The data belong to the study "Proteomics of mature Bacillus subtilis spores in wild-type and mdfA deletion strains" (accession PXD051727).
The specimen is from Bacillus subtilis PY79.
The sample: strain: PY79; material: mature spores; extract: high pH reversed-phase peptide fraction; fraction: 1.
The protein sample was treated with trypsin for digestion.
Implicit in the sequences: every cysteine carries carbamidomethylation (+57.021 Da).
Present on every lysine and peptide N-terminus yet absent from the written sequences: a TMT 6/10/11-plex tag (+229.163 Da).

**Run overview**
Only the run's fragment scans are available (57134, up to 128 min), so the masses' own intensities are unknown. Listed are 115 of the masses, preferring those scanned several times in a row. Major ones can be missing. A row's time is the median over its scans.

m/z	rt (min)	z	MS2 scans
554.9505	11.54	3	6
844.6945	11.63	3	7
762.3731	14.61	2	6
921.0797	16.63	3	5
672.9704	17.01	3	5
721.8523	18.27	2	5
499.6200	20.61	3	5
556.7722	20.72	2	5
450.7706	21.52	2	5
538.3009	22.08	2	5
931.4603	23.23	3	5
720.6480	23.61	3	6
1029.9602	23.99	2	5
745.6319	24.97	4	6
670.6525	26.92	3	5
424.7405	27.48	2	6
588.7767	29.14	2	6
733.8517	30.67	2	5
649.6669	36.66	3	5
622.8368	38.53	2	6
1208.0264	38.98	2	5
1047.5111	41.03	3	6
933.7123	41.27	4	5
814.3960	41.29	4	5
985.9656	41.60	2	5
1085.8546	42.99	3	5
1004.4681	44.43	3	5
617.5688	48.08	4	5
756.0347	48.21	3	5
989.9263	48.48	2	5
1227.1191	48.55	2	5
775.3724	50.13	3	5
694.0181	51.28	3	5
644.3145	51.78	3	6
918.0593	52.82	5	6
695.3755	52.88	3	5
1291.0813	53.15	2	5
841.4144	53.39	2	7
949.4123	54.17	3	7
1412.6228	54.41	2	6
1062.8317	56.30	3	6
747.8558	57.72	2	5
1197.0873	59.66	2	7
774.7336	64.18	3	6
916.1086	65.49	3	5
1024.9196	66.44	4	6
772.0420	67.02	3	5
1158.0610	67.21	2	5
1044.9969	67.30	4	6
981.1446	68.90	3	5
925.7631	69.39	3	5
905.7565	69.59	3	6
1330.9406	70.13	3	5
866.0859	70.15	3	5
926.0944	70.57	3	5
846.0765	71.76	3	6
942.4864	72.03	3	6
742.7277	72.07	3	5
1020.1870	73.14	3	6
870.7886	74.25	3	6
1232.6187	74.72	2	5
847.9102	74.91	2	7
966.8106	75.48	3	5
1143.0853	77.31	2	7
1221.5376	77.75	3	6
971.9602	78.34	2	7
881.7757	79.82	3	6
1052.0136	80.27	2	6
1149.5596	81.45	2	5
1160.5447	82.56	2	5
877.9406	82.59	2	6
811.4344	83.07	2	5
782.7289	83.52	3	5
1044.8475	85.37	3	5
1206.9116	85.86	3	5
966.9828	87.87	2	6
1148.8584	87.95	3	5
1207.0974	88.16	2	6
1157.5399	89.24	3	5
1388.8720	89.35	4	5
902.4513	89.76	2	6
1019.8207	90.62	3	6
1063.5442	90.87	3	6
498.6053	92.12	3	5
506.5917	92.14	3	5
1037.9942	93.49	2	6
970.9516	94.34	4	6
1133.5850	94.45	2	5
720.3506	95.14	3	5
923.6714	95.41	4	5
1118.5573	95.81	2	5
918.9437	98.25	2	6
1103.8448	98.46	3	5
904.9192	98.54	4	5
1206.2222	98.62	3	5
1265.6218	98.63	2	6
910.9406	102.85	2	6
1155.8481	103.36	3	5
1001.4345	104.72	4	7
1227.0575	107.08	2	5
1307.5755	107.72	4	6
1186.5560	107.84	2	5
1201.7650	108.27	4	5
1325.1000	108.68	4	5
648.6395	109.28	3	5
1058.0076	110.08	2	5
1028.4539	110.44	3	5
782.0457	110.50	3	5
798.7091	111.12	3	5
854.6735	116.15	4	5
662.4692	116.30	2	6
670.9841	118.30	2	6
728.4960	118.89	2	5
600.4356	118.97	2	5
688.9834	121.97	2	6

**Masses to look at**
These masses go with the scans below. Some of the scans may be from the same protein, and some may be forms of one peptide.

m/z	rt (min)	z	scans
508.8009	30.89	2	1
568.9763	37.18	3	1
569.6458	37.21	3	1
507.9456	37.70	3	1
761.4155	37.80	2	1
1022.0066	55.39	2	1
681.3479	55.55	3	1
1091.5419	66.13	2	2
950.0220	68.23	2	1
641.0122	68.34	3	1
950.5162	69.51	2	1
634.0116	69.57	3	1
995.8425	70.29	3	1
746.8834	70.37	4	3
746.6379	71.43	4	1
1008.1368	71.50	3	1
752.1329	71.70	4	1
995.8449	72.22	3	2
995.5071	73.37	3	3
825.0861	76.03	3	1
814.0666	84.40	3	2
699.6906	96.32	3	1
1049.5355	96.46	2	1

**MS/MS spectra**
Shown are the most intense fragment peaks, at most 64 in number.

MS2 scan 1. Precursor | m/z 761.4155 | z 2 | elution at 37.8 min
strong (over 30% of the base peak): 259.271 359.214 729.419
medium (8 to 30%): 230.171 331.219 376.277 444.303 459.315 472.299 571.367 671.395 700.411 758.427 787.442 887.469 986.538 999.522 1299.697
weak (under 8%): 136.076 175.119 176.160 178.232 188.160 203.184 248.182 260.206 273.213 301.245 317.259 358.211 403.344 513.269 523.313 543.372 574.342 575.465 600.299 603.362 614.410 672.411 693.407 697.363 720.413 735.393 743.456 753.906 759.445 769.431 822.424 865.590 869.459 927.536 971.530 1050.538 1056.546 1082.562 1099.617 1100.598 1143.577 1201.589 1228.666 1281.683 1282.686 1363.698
Peptide: EIVESPDM[Oxidation]K
P(correct): 99%
Fragment matches:
m/z 376.28: y1 +K
m/z 523.31: y2 +M[Oxidation]
m/z 735.39: y4 +PD
m/z 822.42: y5 +S
m/z 1050.54: y7 +VE
m/z 359.21: b1 +E
m/z 472.30: b2 +I
m/z 571.37: b3 +V
m/z 700.41: b4 +E
m/z 787.44: b5 +S
m/z 999.52: b7 +PD
m/z 459.32: y2-CH4SO
m/z 574.34: y3-CH4SO
m/z 671.40: y4-CH4SO
m/z 758.43: y5-CH4SO
m/z 887.47: y6-CH4SO
m/z 986.54: y7-CH4SO
m/z 1099.62: y8-CH4SO
m/z 769.43: b5-H2O
m/z 1082.56: b8-CH4SO
m/z 331.22: a1
m/z 444.30: a2
m/z 543.37: a3
m/z 672.41: a4
m/z 759.45: a5
m/z 971.53: a7
m/z 729.42: prec-CH4SO++
m/z 230.17: intact tag

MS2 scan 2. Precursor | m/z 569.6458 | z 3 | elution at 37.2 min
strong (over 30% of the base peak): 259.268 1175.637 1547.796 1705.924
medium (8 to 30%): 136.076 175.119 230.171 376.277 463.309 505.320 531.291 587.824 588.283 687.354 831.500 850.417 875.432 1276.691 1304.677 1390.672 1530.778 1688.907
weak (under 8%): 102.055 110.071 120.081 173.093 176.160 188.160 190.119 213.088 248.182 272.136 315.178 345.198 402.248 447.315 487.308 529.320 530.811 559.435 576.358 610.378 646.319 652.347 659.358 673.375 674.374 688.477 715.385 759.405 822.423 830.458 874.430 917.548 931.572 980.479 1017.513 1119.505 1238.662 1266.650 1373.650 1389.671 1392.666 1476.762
Peptide: KEDVEDELNR as its M+2 isotope
P(correct): 80%
Alternatives: other (prob. 20%)
Fragment matches:
m/z 175.12: y1 +R
m/z 402.25: y3 +LN
m/z 531.29: y4 +E
m/z 646.32: y5 +D
m/z 874.43: y7 +VE
m/z 831.50: b3 +KED
m/z 587.82: b6++ +VED
m/z 652.35: b7++ +E
m/z 272.14: y2-NH3
m/z 559.44: a1
m/z 688.48: a2
m/z 102.06: Imm-E
m/z 230.17: intact tag
m/z 875.43: y7 13C

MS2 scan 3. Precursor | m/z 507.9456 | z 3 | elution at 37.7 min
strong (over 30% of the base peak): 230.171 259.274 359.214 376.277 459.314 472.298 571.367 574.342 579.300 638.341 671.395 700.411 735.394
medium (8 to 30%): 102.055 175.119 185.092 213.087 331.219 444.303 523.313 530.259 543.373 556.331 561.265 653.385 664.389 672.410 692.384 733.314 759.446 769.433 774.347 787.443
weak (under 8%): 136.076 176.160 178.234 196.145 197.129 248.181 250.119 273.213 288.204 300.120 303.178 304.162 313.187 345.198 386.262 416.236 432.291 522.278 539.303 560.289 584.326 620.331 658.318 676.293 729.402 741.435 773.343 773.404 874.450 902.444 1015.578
Same neutral mass as scan 1, at another charge and at about the same time. Recurring here: scan 1's b1, b2, b3, b4, b5, y1, y2 and y4.
Peptide: EIVESPDM[Oxidation]K
P(correct): 99%
Fragment matches:
m/z 376.28: y1 +K
m/z 523.31: y2 +M[Oxidation]
m/z 638.34: y3 +D
m/z 735.39: y4 +P
m/z 359.21: b1 +E
m/z 472.30: b2 +I
m/z 571.37: b3 +V
m/z 700.41: b4 +E
m/z 787.44: b5 +S
m/z 459.31: y2-CH4SO
m/z 574.34: y3-CH4SO
m/z 620.33: y3-H2O
m/z 671.40: y4-CH4SO
m/z 769.43: b5-H2O
m/z 331.22: a1
m/z 444.30: a2
m/z 543.37: a3
m/z 759.45: a5
m/z 185.09: SP internal
m/z 213.09: PD internal
m/z 300.12: SPD internal
m/z 102.06: Imm-E
m/z 230.17: intact tag

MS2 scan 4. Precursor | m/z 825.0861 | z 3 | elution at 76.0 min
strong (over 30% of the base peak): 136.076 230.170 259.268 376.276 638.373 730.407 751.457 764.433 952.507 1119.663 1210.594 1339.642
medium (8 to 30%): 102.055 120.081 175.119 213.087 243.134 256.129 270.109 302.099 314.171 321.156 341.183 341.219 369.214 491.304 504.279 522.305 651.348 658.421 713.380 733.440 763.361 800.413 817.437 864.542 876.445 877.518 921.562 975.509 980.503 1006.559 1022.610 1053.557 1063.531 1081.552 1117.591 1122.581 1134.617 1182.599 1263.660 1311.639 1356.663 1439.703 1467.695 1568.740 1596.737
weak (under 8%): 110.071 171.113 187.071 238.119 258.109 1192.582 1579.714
Peptide: RQTDSYTEEQEIIEAIYR
P(correct): 99%
Fragment matches:
m/z 175.12: y1 +R
m/z 522.31: y4 +AIY
m/z 651.35: y5 +E
m/z 764.43: y6 +I
m/z 877.52: y7 +I
m/z 1006.56: y8 +E
m/z 1134.62: y9 +Q
m/z 1263.66: y10 +E
m/z 730.41: b4
m/z 817.44: b5 +S
m/z 980.50: b6 +Y
m/z 1081.55: b7 +T
m/z 1210.59: b8 +E
m/z 1339.64: b9 +E
m/z 1467.70: b10 +Q
m/z 1596.74: b11 +E
m/z 321.16: y2-NH3
m/z 1117.59: y9-NH3
m/z 713.38: b4-NH3
m/z 800.41: b5-NH3
m/z 1063.53: b7-H2O
m/z 1192.58: b8-H2O
m/z 1579.71: b11-NH3
m/z 952.51: a6
m/z 1053.56: a7
m/z 1182.60: a8
m/z 1311.64: a9
m/z 1439.70: a10
m/z 1568.74: a11
m/z 243.13: EI internal
m/z 258.11: EQ internal
m/z 314.17: IEA internal
m/z 102.06: Imm-E
m/z 136.08: Imm-Y
m/z 230.17: intact tag

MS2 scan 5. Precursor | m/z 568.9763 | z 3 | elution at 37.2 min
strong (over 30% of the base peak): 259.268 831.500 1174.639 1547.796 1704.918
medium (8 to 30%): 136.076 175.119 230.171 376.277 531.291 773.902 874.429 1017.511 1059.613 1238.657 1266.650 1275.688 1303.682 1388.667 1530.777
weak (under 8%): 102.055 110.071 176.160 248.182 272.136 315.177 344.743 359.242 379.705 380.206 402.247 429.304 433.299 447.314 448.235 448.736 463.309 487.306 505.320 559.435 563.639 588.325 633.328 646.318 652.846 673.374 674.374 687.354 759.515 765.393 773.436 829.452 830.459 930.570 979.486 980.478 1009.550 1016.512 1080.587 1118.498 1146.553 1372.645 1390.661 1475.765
Peptide: KEDVEDELNR
P(correct): 99%
Fragment matches:
m/z 175.12: y1 +R
m/z 402.25: y3 +LN
m/z 531.29: y4 +E
m/z 646.32: y5 +D
m/z 874.43: y7 +VE
m/z 1118.50: y9 +ED
m/z 831.50: b3 +KED
m/z 930.57: b4 +V
m/z 1059.61: b5 +E
m/z 1174.64: b6 +D
m/z 1303.68: b7 +E
m/z 272.14: y2-NH3
m/z 559.44: a1
m/z 1275.69: a7
m/z 1704.92: prec
m/z 102.06: Imm-E
m/z 230.17: intact tag

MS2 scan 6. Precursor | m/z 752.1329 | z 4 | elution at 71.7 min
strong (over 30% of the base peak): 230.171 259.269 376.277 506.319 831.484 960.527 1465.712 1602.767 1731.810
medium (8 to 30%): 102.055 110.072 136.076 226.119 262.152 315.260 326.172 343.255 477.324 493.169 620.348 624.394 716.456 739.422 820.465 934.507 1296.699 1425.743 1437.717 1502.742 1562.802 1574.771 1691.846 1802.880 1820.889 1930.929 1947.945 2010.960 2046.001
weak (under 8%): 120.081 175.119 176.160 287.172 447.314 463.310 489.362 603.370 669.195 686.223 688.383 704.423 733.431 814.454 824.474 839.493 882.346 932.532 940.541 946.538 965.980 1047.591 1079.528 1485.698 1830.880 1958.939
Peptide: IYPLDEPQEEHEVQLNSLKED with a sodium ion in place of a proton (+21.982 Da); the site is not settled
P(correct): 90%
Fragment matches:
m/z 620.35: y3 +KED
m/z 733.43: y4 +L
m/z 820.47: y5 +S
m/z 934.51: y6 +N
m/z 1047.59: y7 +L
m/z 1691.85: y12
m/z 1820.89: y13 +E
m/z 2046.00: y15 +PQ
m/z 343.26: b1 +I
m/z 506.32: b2 +Y
m/z 603.37: b3 +P
m/z 716.46: b4 +L
m/z 831.48: b5 +D
m/z 960.53: b6 +E
m/z 1465.71: b10
m/z 1602.77: b11 +H
m/z 1731.81: b12 +E
m/z 1830.88: b13 +V
m/z 1958.94: b14 +Q
m/z 1802.88: y13-H2O
m/z 1930.93: y14-H2O
m/z 965.98: y14-H2O++
m/z 315.26: a1
m/z 932.53: a6
m/z 1437.72: a10
m/z 1574.77: a11
m/z 226.12: PQ internal
m/z 326.17: PLD internal
m/z 102.06: Imm-E
m/z 110.07: Imm-H
m/z 136.08: Imm-Y
m/z 230.17: intact tag

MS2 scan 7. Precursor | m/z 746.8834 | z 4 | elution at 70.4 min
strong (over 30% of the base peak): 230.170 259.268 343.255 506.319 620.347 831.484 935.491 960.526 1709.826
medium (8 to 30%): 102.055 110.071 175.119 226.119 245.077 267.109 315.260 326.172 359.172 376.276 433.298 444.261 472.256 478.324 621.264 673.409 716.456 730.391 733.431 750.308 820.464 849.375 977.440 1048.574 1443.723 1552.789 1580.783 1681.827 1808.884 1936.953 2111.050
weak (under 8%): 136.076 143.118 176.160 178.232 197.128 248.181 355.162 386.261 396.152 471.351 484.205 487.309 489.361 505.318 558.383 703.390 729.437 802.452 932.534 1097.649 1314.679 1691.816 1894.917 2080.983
Relative to scan 6, the neutral mass is about 21.00 Da lighter. The peaks in common include scan 6's b1, b2, b4, b5, b6, y3, y4 and y5.
Peptide: IYPLDEPQEEHEVQLN[Deamidated]SLKED
P(correct): 99%
Fragment matches:
m/z 620.35: y3 +KED
m/z 733.43: y4 +L
m/z 820.46: y5 +S
m/z 935.49: y6 +N[Deamidated]
m/z 1048.57: y7 +L
m/z 343.26: b1 +I
m/z 506.32: b2 +Y
m/z 716.46: b4 +PL
m/z 831.48: b5 +D
m/z 960.53: b6 +E
m/z 1314.68: b9 +PQE
m/z 1443.72: b10 +E
m/z 1580.78: b11 +H
m/z 1709.83: b12 +E
m/z 1808.88: b13 +V
m/z 1936.95: b14 +Q
m/z 245.08: y2-H2O
m/z 802.45: y5-H2O
m/z 1691.82: b12-H2O
m/z 315.26: a1
m/z 478.32: a2
m/z 932.53: a6
m/z 1552.79: a11
m/z 1681.83: a12
m/z 226.12: PQ internal
m/z 267.11: EH internal
m/z 326.17: PLD internal
m/z 355.16: EPQ internal
m/z 396.15: EEH internal
m/z 471.35: LK internal
m/z 484.21: EPQE internal
m/z 487.31: KE internal
m/z 558.38: SLK internal
m/z 621.26: PQEEH internal
m/z 673.41: N[Deamidated]SLK internal
m/z 750.31: PQEEHE internal
m/z 102.06: Imm-E
m/z 110.07: Imm-H
m/z 136.08: Imm-Y
m/z 230.17: intact tag

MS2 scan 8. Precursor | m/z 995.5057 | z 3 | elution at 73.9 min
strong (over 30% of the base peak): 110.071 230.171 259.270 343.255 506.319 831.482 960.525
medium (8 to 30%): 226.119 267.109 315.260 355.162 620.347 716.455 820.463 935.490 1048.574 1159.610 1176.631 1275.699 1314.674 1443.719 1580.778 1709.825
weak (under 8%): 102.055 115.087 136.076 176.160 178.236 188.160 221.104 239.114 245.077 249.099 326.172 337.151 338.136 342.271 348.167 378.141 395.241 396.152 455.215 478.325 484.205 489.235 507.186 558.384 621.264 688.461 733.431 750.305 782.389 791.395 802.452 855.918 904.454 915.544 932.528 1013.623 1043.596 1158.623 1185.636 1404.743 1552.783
The same neutral mass as scan 7, in a different charge state, but 4 min later. Recurring here: that scan's b10, b11, b12, y3, y4, y5, y6 and y7.
Peptide: IYPLDEPQEEHEVQLN[Deamidated]SLKED
P(correct): 99%
Fragment matches:
m/z 620.35: y3 +KED
m/z 733.43: y4 +L
m/z 820.46: y5 +S
m/z 935.49: y6 +N[Deamidated]
m/z 1048.57: y7 +L
m/z 1176.63: y8 +Q
m/z 1275.70: y9 +V
m/z 1404.74: y10 +E
m/z 343.26: b1 +I
m/z 506.32: b2 +Y
m/z 716.46: b4 +PL
m/z 831.48: b5 +D
m/z 960.53: b6 +E
m/z 1185.64: b8 +PQ
m/z 1314.67: b9 +E
m/z 1443.72: b10 +E
m/z 1580.78: b11 +H
m/z 1709.83: b12 +E
m/z 245.08: y2-H2O
m/z 802.45: y5-H2O
m/z 1158.62: y8-H2O
m/z 1159.61: y8-NH3
m/z 315.26: a1
m/z 478.33: a2
m/z 688.46: a4
m/z 932.53: a6
m/z 1552.78: a11
m/z 226.12: PQ internal
m/z 239.11: EH-CO internal
m/z 249.10: EH-H2O internal
m/z 267.11: EH internal
m/z 326.17: PLD internal
m/z 337.15: EPQ-H2O internal
m/z 355.16: EPQ internal
m/z 378.14: EEH-H2O internal
m/z 396.15: EEH internal
m/z 455.22: PLDE internal
m/z 484.21: EPQE internal
m/z 489.24: YPLD internal
m/z 558.38: SLK internal
m/z 621.26: PQEEH internal
m/z 750.31: PQEEHE internal
m/z 102.06: Imm-E
m/z 110.07: Imm-H
m/z 136.08: Imm-Y
m/z 230.17: intact tag

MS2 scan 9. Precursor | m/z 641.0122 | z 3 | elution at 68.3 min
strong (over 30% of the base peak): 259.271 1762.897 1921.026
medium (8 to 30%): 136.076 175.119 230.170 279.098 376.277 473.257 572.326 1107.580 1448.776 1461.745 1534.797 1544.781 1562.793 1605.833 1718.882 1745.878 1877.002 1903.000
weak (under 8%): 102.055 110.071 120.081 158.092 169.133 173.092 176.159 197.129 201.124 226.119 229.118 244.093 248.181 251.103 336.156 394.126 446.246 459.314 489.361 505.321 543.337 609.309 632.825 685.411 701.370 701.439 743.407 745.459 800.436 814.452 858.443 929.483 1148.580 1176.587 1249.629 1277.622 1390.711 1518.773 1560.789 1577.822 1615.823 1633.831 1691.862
Peptide: not identified

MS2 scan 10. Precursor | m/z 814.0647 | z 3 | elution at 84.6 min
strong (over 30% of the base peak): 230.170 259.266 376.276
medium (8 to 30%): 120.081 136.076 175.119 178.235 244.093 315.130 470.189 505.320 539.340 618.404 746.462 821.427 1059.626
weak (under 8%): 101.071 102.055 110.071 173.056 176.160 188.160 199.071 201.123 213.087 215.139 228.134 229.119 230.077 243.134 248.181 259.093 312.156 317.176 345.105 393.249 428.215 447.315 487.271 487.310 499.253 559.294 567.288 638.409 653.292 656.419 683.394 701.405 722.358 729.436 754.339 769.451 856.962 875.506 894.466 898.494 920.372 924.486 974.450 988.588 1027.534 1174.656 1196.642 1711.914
Peptide: not identified

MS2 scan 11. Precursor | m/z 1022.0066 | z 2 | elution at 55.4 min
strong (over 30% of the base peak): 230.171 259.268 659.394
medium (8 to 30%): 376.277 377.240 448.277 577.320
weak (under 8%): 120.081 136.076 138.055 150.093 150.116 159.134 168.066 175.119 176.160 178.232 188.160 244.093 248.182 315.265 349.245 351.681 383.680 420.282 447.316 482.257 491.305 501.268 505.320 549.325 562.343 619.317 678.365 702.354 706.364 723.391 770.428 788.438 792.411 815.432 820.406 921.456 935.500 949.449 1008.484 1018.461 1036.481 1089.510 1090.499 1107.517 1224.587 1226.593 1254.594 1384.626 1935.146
Peptide: FAEENESAFEPGEK as its M+1 isotope
P(correct): 99%
Fragment matches:
m/z 376.28: y1 +K
m/z 505.32: y2 +E
m/z 562.34: y3 +G
m/z 659.39: y4 +P
m/z 788.44: y5 +E
m/z 935.50: y6 +F
m/z 377.24: b1 +F
m/z 448.28: b2 +A
m/z 577.32: b3 +E
m/z 706.36: b4 +E
m/z 820.41: b5 +N
m/z 949.45: b6 +E
m/z 1036.48: b7 +S
m/z 1107.52: b8 +A
m/z 1254.59: b9 +F
m/z 770.43: y5-H2O
m/z 1089.51: b8-H2O
m/z 1090.50: b8-NH3
m/z 349.25: a1
m/z 420.28: a2
m/z 549.33: a3
m/z 678.37: a4
m/z 792.41: a5
m/z 921.46: a6
m/z 1008.48: a7
m/z 1226.59: a9
m/z 244.09: EN internal
m/z 120.08: Imm-F
m/z 230.17: intact tag

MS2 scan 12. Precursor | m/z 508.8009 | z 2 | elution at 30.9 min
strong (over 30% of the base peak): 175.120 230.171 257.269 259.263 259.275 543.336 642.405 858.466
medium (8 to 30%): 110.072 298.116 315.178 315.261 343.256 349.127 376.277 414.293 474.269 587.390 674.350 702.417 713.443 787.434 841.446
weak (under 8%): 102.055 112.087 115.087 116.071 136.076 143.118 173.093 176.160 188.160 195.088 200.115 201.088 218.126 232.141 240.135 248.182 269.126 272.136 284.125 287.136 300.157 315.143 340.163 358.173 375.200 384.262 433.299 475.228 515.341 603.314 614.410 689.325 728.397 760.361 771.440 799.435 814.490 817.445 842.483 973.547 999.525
Peptide: IAEVAER
P(correct): 99%
Fragment matches:
m/z 175.12: y1 +R
m/z 375.20: y3 +AE
m/z 474.27: y4 +V
m/z 603.31: y5 +E
m/z 674.35: y6 +A
m/z 343.26: b1 +I
m/z 414.29: b2 +A
m/z 543.34: b3 +E
m/z 642.41: b4 +V
m/z 713.44: b5 +A
m/z 842.48: b6 +E
m/z 287.14: y2-NH3
m/z 358.17: y3-NH3
m/z 315.26: a1
m/z 515.34: a3
m/z 614.41: a4
m/z 814.49: a6
m/z 300.16: AEV internal
m/z 102.06: Imm-E
m/z 112.09: Imm-R-NH3
m/z 230.17: intact tag

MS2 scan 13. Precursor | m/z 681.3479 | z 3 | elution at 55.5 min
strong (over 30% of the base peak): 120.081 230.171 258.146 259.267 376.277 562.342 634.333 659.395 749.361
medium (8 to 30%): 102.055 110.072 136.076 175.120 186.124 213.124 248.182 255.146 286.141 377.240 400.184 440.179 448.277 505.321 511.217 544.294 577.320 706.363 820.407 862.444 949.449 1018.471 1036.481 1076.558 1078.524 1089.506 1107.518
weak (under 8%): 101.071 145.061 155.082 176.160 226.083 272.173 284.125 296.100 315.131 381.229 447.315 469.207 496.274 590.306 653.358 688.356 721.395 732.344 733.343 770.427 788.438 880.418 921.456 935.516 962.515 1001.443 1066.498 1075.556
Peptide: FAEENESAFEPGEK
P(correct): 90%
Fragment matches:
m/z 376.28: y1 +K
m/z 505.32: y2 +E
m/z 562.34: y3 +G
m/z 659.40: y4 +P
m/z 788.44: y5 +E
m/z 935.52: y6 +F
m/z 377.24: b1 +F
m/z 448.28: b2 +A
m/z 577.32: b3 +E
m/z 706.36: b4 +E
m/z 820.41: b5 +N
m/z 949.45: b6 +E
m/z 1036.48: b7 +S
m/z 1107.52: b8 +A
m/z 770.43: y5-H2O
m/z 1076.56: y8-NH3
m/z 688.36: b4-H2O
m/z 1018.47: b7-H2O
m/z 1089.51: b8-H2O
m/z 921.46: a6
m/z 155.08: PG internal
m/z 284.13: EPG internal
m/z 102.06: Imm-E
m/z 120.08: Imm-F
m/z 230.17: intact tag

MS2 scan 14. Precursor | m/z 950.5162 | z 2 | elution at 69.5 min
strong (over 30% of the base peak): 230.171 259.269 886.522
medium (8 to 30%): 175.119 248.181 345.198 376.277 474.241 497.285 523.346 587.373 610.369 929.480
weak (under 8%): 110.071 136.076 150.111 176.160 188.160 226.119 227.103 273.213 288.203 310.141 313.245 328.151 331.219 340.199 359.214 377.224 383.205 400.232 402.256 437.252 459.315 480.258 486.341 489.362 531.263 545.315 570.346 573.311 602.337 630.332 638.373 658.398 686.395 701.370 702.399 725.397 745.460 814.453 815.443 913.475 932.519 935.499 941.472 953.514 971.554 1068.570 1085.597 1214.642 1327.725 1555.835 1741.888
Peptide: N[Deamidated]EVIENPETIATAIR
P(correct): 99%
Fragment matches:
m/z 175.12: y1 +R
m/z 288.20: y2 +I
m/z 745.46: y7
m/z 971.55: y9 +PE
m/z 1085.60: y10 +N
m/z 1214.64: y11 +E
m/z 1327.73: y12 +I
m/z 1555.84: y14 +EV
m/z 345.20: b1 +N[Deamidated]
m/z 474.24: b2 +E
m/z 573.31: b3 +V
m/z 686.40: b4 +I
m/z 815.44: b5 +E
m/z 929.48: b6 +N
m/z 1068.57: y10-NH3
m/z 545.32: a3
m/z 658.40: a4
m/z 310.14: PET-H2O internal
m/z 328.15: PET internal
m/z 230.17: intact tag

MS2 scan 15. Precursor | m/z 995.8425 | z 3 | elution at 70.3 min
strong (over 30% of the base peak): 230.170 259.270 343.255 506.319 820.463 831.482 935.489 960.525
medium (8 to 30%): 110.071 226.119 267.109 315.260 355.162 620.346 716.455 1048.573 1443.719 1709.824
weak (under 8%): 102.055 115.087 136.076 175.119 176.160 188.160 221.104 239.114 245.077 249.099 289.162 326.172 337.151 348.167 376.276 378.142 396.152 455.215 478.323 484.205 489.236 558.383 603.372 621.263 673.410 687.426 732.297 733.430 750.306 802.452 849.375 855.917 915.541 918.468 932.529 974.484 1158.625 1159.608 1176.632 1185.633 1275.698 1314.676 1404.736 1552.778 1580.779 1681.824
Peptide: IYPLDEPQEEHEVQLN[Deamidated]SLKED as its M+1 isotope
P(correct): 90%
Fragment matches:
m/z 620.35: y3 +KED
m/z 733.43: y4 +L
m/z 820.46: y5 +S
m/z 935.49: y6 +N[Deamidated]
m/z 1048.57: y7 +L
m/z 1176.63: y8 +Q
m/z 1275.70: y9 +V
m/z 1404.74: y10 +E
m/z 343.26: b1 +I
m/z 506.32: b2 +Y
m/z 603.37: b3 +P
m/z 716.46: b4 +L
m/z 831.48: b5 +D
m/z 960.53: b6 +E
m/z 1185.63: b8 +PQ
m/z 1314.68: b9 +E
m/z 1443.72: b10 +E
m/z 1580.78: b11 +H
m/z 1709.82: b12 +E
m/z 245.08: y2-H2O
m/z 802.45: y5-H2O
m/z 918.47: y6-NH3
m/z 1158.63: y8-H2O
m/z 1159.61: y8-NH3
m/z 315.26: a1
m/z 478.32: a2
m/z 932.53: a6
m/z 1552.78: a11
m/z 1681.82: a12
m/z 226.12: PQ internal
m/z 239.11: EH-CO internal
m/z 249.10: EH-H2O internal
m/z 267.11: EH internal
m/z 326.17: PLD internal
m/z 337.15: EPQ-H2O internal
m/z 355.16: EPQ internal
m/z 378.14: EEH-H2O internal
m/z 396.15: EEH internal
m/z 455.22: PLDE internal
m/z 484.21: EPQE internal
m/z 489.24: YPLD internal
m/z 558.38: SLK internal
m/z 621.26: PQEEH internal
m/z 673.41: N[Deamidated]SLK internal
m/z 687.43: SLKE internal
m/z 750.31: PQEEHE internal
m/z 102.06: Imm-E
m/z 110.07: Imm-H
m/z 136.08: Imm-Y
m/z 230.17: intact tag

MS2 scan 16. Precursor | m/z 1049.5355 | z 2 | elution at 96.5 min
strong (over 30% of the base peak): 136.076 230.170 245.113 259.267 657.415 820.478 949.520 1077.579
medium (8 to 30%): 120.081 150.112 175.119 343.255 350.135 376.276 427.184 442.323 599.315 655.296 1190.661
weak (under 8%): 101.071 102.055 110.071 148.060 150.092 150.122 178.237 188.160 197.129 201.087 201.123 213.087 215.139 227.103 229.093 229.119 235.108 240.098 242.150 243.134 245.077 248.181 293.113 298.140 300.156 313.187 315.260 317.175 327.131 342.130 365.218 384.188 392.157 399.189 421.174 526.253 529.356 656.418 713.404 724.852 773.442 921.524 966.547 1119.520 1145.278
Peptide: IVSQYEQIYADLAEPE as its M+1 isotope
P(correct): 99%
Fragment matches:
m/z 148.06: y1 +E
m/z 245.11: y2 +P
m/z 343.26: b1 +I
m/z 442.32: b2 +V
m/z 529.36: b3 +S
m/z 657.42: b4 +Q
m/z 820.48: b5 +Y
m/z 949.52: b6 +E
m/z 1077.58: b7 +Q
m/z 1190.66: b8 +I
m/z 227.10: y2-H2O
m/z 427.18: y4-H2O
m/z 655.30: y6-H2O
m/z 315.26: a1
m/z 921.52: a6
m/z 201.09: AE internal
m/z 201.12: DL-CO internal
m/z 229.12: DL internal
m/z 235.11: YA internal
m/z 242.15: QI internal
m/z 293.11: YE internal
m/z 298.14: AEP internal
m/z 300.16: ADL internal
m/z 350.14: YAD internal
m/z 421.17: QYE internal
m/z 101.07: Imm-Q
m/z 102.06: Imm-E
m/z 136.08: Imm-Y
m/z 230.17: intact tag

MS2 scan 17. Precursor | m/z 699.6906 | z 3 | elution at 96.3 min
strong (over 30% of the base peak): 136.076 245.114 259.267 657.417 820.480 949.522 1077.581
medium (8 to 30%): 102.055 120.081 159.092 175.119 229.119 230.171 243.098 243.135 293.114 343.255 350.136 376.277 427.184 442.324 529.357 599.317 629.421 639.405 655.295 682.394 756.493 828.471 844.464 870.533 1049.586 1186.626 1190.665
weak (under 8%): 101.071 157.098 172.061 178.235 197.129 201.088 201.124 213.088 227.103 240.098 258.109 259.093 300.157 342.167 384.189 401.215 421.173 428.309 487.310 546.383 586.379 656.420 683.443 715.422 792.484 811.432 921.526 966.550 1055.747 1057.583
Peptide: IVSQYEQIYADLAEPE
P(correct): 99%
Fragment matches:
m/z 245.11: y2 +PE
m/z 343.26: b1 +I
m/z 442.32: b2 +V
m/z 529.36: b3 +S
m/z 657.42: b4 +Q
m/z 820.48: b5 +Y
m/z 949.52: b6 +E
m/z 1077.58: b7 +Q
m/z 1190.67: b8 +I
m/z 227.10: y2-H2O
m/z 427.18: y4-H2O
m/z 655.30: y6-H2O
m/z 639.41: b4-H2O
m/z 629.42: a4
m/z 792.48: a5
m/z 921.53: a6
m/z 1049.59: a7
m/z 201.09: AE internal
m/z 201.12: DL-CO internal
m/z 229.12: DL internal
m/z 240.10: EQ-H2O internal
m/z 258.11: EQ internal
m/z 293.11: YE internal
m/z 300.16: ADL internal
m/z 350.14: YAD internal
m/z 421.17: QYE internal
m/z 101.07: Imm-Q
m/z 102.06: Imm-E
m/z 136.08: Imm-Y
m/z 230.17: intact tag

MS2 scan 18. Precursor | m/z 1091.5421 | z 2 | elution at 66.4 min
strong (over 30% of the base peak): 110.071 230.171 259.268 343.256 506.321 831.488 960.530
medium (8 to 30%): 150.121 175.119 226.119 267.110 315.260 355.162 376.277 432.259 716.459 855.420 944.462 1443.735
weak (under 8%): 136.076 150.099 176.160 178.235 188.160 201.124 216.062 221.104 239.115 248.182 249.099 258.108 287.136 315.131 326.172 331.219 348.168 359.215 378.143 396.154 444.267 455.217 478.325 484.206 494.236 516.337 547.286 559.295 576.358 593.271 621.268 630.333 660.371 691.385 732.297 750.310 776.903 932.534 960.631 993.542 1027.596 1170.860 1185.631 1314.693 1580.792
Relative to scan 8, the neutral mass is about 802.43 Da lighter. Shared peaks include that scan's b1, b2, b4, b5, b6, b9, b10 and b11.
Peptide: IYPLDEPQEEHEVQLN
P(correct): 99%
Fragment matches:
m/z 343.26: b1 +I
m/z 506.32: b2 +Y
m/z 716.46: b4 +PL
m/z 831.49: b5 +D
m/z 960.53: b6 +E
m/z 1314.69: b9 +PQE
m/z 1443.74: b10 +E
m/z 1580.79: b11 +H
m/z 855.42: b12++ +E
m/z 315.26: a1
m/z 478.33: a2
m/z 932.53: a6
m/z 226.12: PQ internal
m/z 239.12: EH-CO internal
m/z 249.10: EH-H2O internal
m/z 258.11: QE internal
m/z 267.11: EH internal
m/z 326.17: PLD internal
m/z 355.16: EPQ internal
m/z 378.14: EEH-H2O internal
m/z 396.15: EEH internal
m/z 455.22: PLDE internal
m/z 484.21: EPQE internal
m/z 494.24: HEVQ internal
m/z 621.27: PQEEH internal
m/z 750.31: PQEEHE internal
m/z 110.07: Imm-H
m/z 136.08: Imm-Y
m/z 230.17: intact tag

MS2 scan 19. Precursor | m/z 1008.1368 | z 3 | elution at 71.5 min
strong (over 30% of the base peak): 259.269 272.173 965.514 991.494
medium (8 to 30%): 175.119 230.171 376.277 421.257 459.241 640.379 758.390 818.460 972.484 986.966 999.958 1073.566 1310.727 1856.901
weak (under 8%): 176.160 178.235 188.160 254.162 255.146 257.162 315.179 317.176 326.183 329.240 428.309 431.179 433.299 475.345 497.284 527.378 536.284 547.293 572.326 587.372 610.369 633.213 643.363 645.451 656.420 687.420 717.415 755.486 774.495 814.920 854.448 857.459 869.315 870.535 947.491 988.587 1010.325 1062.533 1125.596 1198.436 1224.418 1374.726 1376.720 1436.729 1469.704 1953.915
Peptide: unidentified

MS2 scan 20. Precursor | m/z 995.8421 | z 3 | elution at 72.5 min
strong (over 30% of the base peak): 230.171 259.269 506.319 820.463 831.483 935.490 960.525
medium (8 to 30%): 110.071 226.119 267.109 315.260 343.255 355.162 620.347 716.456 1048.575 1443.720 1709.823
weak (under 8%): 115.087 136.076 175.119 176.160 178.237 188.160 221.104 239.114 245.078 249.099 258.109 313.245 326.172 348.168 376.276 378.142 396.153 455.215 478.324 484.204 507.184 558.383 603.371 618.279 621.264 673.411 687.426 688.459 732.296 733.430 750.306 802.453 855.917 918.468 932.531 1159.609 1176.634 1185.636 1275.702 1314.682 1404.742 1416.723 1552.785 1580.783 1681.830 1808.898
Peptide: IYPLDEPQEEHEVQLN[Deamidated]SLKED as its M+1 isotope
P(correct): 90%
Fragment matches:
m/z 620.35: y3 +KED
m/z 733.43: y4 +L
m/z 820.46: y5 +S
m/z 935.49: y6 +N[Deamidated]
m/z 1048.58: y7 +L
m/z 1176.63: y8 +Q
m/z 1275.70: y9 +V
m/z 1404.74: y10 +E
m/z 343.26: b1 +I
m/z 506.32: b2 +Y
m/z 603.37: b3 +P
m/z 716.46: b4 +L
m/z 831.48: b5 +D
m/z 960.53: b6 +E
m/z 1185.64: b8 +PQ
m/z 1314.68: b9 +E
m/z 1443.72: b10 +E
m/z 1580.78: b11 +H
m/z 1709.82: b12 +E
m/z 1808.90: b13 +V
m/z 245.08: y2-H2O
m/z 802.45: y5-H2O
m/z 918.47: y6-NH3
m/z 1159.61: y8-NH3
m/z 315.26: a1
m/z 478.32: a2
m/z 688.46: a4
m/z 932.53: a6
m/z 1552.79: a11
m/z 1681.83: a12
m/z 226.12: PQ internal
m/z 239.11: EH-CO internal
m/z 249.10: EH-H2O internal
m/z 258.11: QE internal
m/z 267.11: EH internal
m/z 326.17: PLD internal
m/z 355.16: EPQ internal
m/z 378.14: EEH-H2O internal
m/z 396.15: EEH internal
m/z 455.22: PLDE internal
m/z 484.20: EPQE internal
m/z 558.38: SLK internal
m/z 621.26: PQEEH internal
m/z 673.41: N[Deamidated]SLK internal
m/z 687.43: SLKE internal
m/z 750.31: PQEEHE internal
m/z 110.07: Imm-H
m/z 136.08: Imm-Y
m/z 230.17: intact tag

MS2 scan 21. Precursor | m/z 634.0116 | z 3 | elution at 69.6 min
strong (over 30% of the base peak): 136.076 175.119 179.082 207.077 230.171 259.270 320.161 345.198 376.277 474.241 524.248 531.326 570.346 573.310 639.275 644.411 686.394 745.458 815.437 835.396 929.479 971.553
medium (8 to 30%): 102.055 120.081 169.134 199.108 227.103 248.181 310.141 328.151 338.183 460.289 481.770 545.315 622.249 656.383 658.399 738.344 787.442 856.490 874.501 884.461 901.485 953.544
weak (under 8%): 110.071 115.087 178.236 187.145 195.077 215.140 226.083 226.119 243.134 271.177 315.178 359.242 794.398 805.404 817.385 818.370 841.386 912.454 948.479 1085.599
Same neutral mass as scan 14, at another charge and at about the same time. The peaks in common include that scan's b3, b4, b5, b6, y1, y7, y9 and y10.
Peptide: N[Deamidated]EVIENPETIATAIR
P(correct): 99%
Fragment matches:
m/z 175.12: y1 +R
m/z 359.24: y3 +AI
m/z 460.29: y4 +T
m/z 531.33: y5 +A
m/z 644.41: y6 +I
m/z 745.46: y7 +T
m/z 874.50: y8 +E
m/z 971.55: y9 +P
m/z 1085.60: y10 +N
m/z 345.20: b1 +N[Deamidated]
m/z 474.24: b2 +E
m/z 573.31: b3 +V
m/z 686.39: b4 +I
m/z 815.44: b5 +E
m/z 929.48: b6 +N
m/z 271.18: y2-NH3
m/z 856.49: y8-H2O
m/z 953.54: y9-H2O
m/z 912.45: b6-NH3
m/z 545.32: a3
m/z 658.40: a4
m/z 787.44: a5
m/z 901.49: a6
m/z 187.15: TI-CO internal
m/z 199.11: PE-CO internal
m/z 215.14: TI internal
m/z 227.10: PE internal
m/z 243.13: IE internal
m/z 310.14: PET-H2O internal
m/z 328.15: PET internal
m/z 102.06: Imm-E
m/z 230.17: intact tag

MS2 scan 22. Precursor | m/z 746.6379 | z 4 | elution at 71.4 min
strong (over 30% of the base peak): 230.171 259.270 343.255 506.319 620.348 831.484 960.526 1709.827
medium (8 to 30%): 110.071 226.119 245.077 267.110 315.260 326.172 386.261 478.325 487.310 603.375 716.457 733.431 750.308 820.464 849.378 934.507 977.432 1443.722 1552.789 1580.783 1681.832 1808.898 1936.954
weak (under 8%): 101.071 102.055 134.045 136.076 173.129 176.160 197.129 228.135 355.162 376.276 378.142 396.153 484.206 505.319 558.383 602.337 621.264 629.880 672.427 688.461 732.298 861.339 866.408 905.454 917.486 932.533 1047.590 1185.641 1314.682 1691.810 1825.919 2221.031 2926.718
Compared with scan 8, the neutral mass is about 0.97 Da lighter. The peaks in common include scan 8's b8, b9, b10, b11, b12, y3, y4 and y5. Shifted by that mass: scan 8's y6 to 934.51, y7 to 1047.59.
Peptide: IYPLDEPQEEHEVQLNSLKED
P(correct): 99%
Fragment matches:
m/z 134.05: y1 +D
m/z 620.35: y3 +KE
m/z 733.43: y4 +L
m/z 820.46: y5 +S
m/z 934.51: y6 +N
m/z 1047.59: y7 +L
m/z 343.26: b1 +I
m/z 506.32: b2 +Y
m/z 603.38: b3 +P
m/z 716.46: b4 +L
m/z 831.48: b5 +D
m/z 960.53: b6 +E
m/z 1185.64: b8 +PQ
m/z 1314.68: b9 +E
m/z 1443.72: b10 +E
m/z 1580.78: b11 +H
m/z 1709.83: b12 +E
m/z 1808.90: b13 +V
m/z 1936.95: b14 +Q
m/z 245.08: y2-H2O
m/z 602.34: y3-H2O
m/z 917.49: y6-NH3
m/z 1691.81: b12-H2O
m/z 315.26: a1
m/z 478.33: a2
m/z 688.46: a4
m/z 932.53: a6
m/z 1552.79: a11
m/z 1681.83: a12
m/z 226.12: PQ internal
m/z 228.14: VQ internal
m/z 267.11: EH internal
m/z 326.17: PLD internal
m/z 355.16: EPQ internal
m/z 378.14: EEH-H2O internal
m/z 396.15: EEH internal
m/z 484.21: EPQE internal
m/z 487.31: KE internal
m/z 558.38: SLK internal
m/z 621.26: PQEEH internal
m/z 672.43: NSLK internal
m/z 750.31: PQEEHE internal
m/z 101.07: Imm-Q
m/z 102.06: Imm-E
m/z 110.07: Imm-H
m/z 136.08: Imm-Y
m/z 230.17: intact tag

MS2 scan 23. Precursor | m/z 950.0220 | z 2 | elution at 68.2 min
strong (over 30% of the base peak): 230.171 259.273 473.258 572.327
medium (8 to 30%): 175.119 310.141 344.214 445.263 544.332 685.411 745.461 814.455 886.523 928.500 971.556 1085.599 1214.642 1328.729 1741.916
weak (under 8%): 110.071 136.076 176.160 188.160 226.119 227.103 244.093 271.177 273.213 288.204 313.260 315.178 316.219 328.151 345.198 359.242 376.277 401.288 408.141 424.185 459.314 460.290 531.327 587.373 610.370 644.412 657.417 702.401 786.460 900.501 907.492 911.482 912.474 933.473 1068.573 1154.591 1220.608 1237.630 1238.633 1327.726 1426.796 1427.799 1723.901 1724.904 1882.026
Against scan 21, this peptide measures about 0.98 Da lighter. The peaks in common include that scan's y1, y3, y4, y5, y6, y7, y9 and y10. Moved by the same mass: scan 21's b1 to 344.21, b2 to 473.26, b3 to 572.33, b4 to 685.41, b5 to 814.46.
Peptide: NEVIENPETIATAIR
P(correct): 99%
Fragment matches:
m/z 175.12: y1 +R
m/z 288.20: y2 +I
m/z 359.24: y3 +A
m/z 460.29: y4 +T
m/z 531.33: y5 +A
m/z 644.41: y6 +I
m/z 745.46: y7 +T
m/z 971.56: y9 +PE
m/z 1085.60: y10 +N
m/z 1214.64: y11 +E
m/z 1327.73: y12 +I
m/z 1426.80: y13 +V
m/z 344.21: b1 +N
m/z 473.26: b2 +E
m/z 572.33: b3 +V
m/z 685.41: b4 +I
m/z 814.46: b5 +E
m/z 928.50: b6 +N
m/z 1154.59: b8 +PE
m/z 271.18: y2-NH3
m/z 1068.57: y10-NH3
m/z 1237.63: b9-H2O
m/z 316.22: a1
m/z 445.26: a2
m/z 544.33: a3
m/z 657.42: a4
m/z 786.46: a5
m/z 900.50: a6
m/z 227.10: PE internal
m/z 244.09: EN internal
m/z 310.14: PET-H2O internal
m/z 328.15: PET internal
m/z 230.17: intact tag
m/z 1238.63: b9-H2O 13C
m/z 1328.73: y12 13C
m/z 1427.80: y13 13C

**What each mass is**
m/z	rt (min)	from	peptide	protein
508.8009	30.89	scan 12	IAEVAER	bshA
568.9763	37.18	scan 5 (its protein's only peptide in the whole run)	KEDVEDELNR	rsbRD (rests on one peptide)
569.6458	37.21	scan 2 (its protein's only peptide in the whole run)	KEDVEDELNR as its M+2 isotope (uncertain)	rsbRD, if the peptide is right (rests on one peptide)
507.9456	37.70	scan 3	EIVESPDM[Oxidation]K	sspH
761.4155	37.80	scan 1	EIVESPDM[Oxidation]K	sspH
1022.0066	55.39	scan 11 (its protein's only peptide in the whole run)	FAEENESAFEPGEK as its M+1 isotope	rsbRB (rests on one peptide)
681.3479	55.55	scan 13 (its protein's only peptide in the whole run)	FAEENESAFEPGEK	rsbRB (rests on one peptide)
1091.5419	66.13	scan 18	IYPLDEPQEEHEVQLN	sspH
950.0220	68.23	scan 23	NEVIENPETIATAIR	thrC
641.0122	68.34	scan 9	no label	-
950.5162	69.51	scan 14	N[Deamidated]EVIENPETIATAIR	thrC
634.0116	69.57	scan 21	N[Deamidated]EVIENPETIATAIR	thrC
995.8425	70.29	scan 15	IYPLDEPQEEHEVQLN[Deamidated]SLKED as its M+1 isotope	sspH
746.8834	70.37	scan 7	IYPLDEPQEEHEVQLN[Deamidated]SLKED	sspH
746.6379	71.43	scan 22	IYPLDEPQEEHEVQLNSLKED	sspH
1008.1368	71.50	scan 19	no label	-
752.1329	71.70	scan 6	IYPLDEPQEEHEVQLNSLKED plus a sodium ion in place of a proton (+21.982 Da), site not determined	sspH
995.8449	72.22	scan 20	IYPLDEPQEEHEVQLN[Deamidated]SLKED as its M+1 isotope	sspH
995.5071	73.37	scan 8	IYPLDEPQEEHEVQLN[Deamidated]SLKED	sspH
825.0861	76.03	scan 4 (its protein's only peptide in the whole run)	RQTDSYTEEQEIIEAIYR	yodP (rests on one peptide)
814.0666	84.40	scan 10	no label	-
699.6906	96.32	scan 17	IVSQYEQIYADLAEPE	bshA
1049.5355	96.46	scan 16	IVSQYEQIYADLAEPE as its M+1 isotope	bshA

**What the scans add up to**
- Scans 1, 3, 6, 7, 8, 15, 18, 20 and 22: 3 peptides of Small, acid-soluble spore protein H (sspH, O31552). These scans cover residues 8-16 and 39-59 of its 59 residues.
- Scans 12, 16 and 17: 2 peptides of N-acetyl-alpha-D-glucosaminyl L-malate synthase (bshA, P42982). These scans cover residues 79-85 and 362-377 of its 377 residues.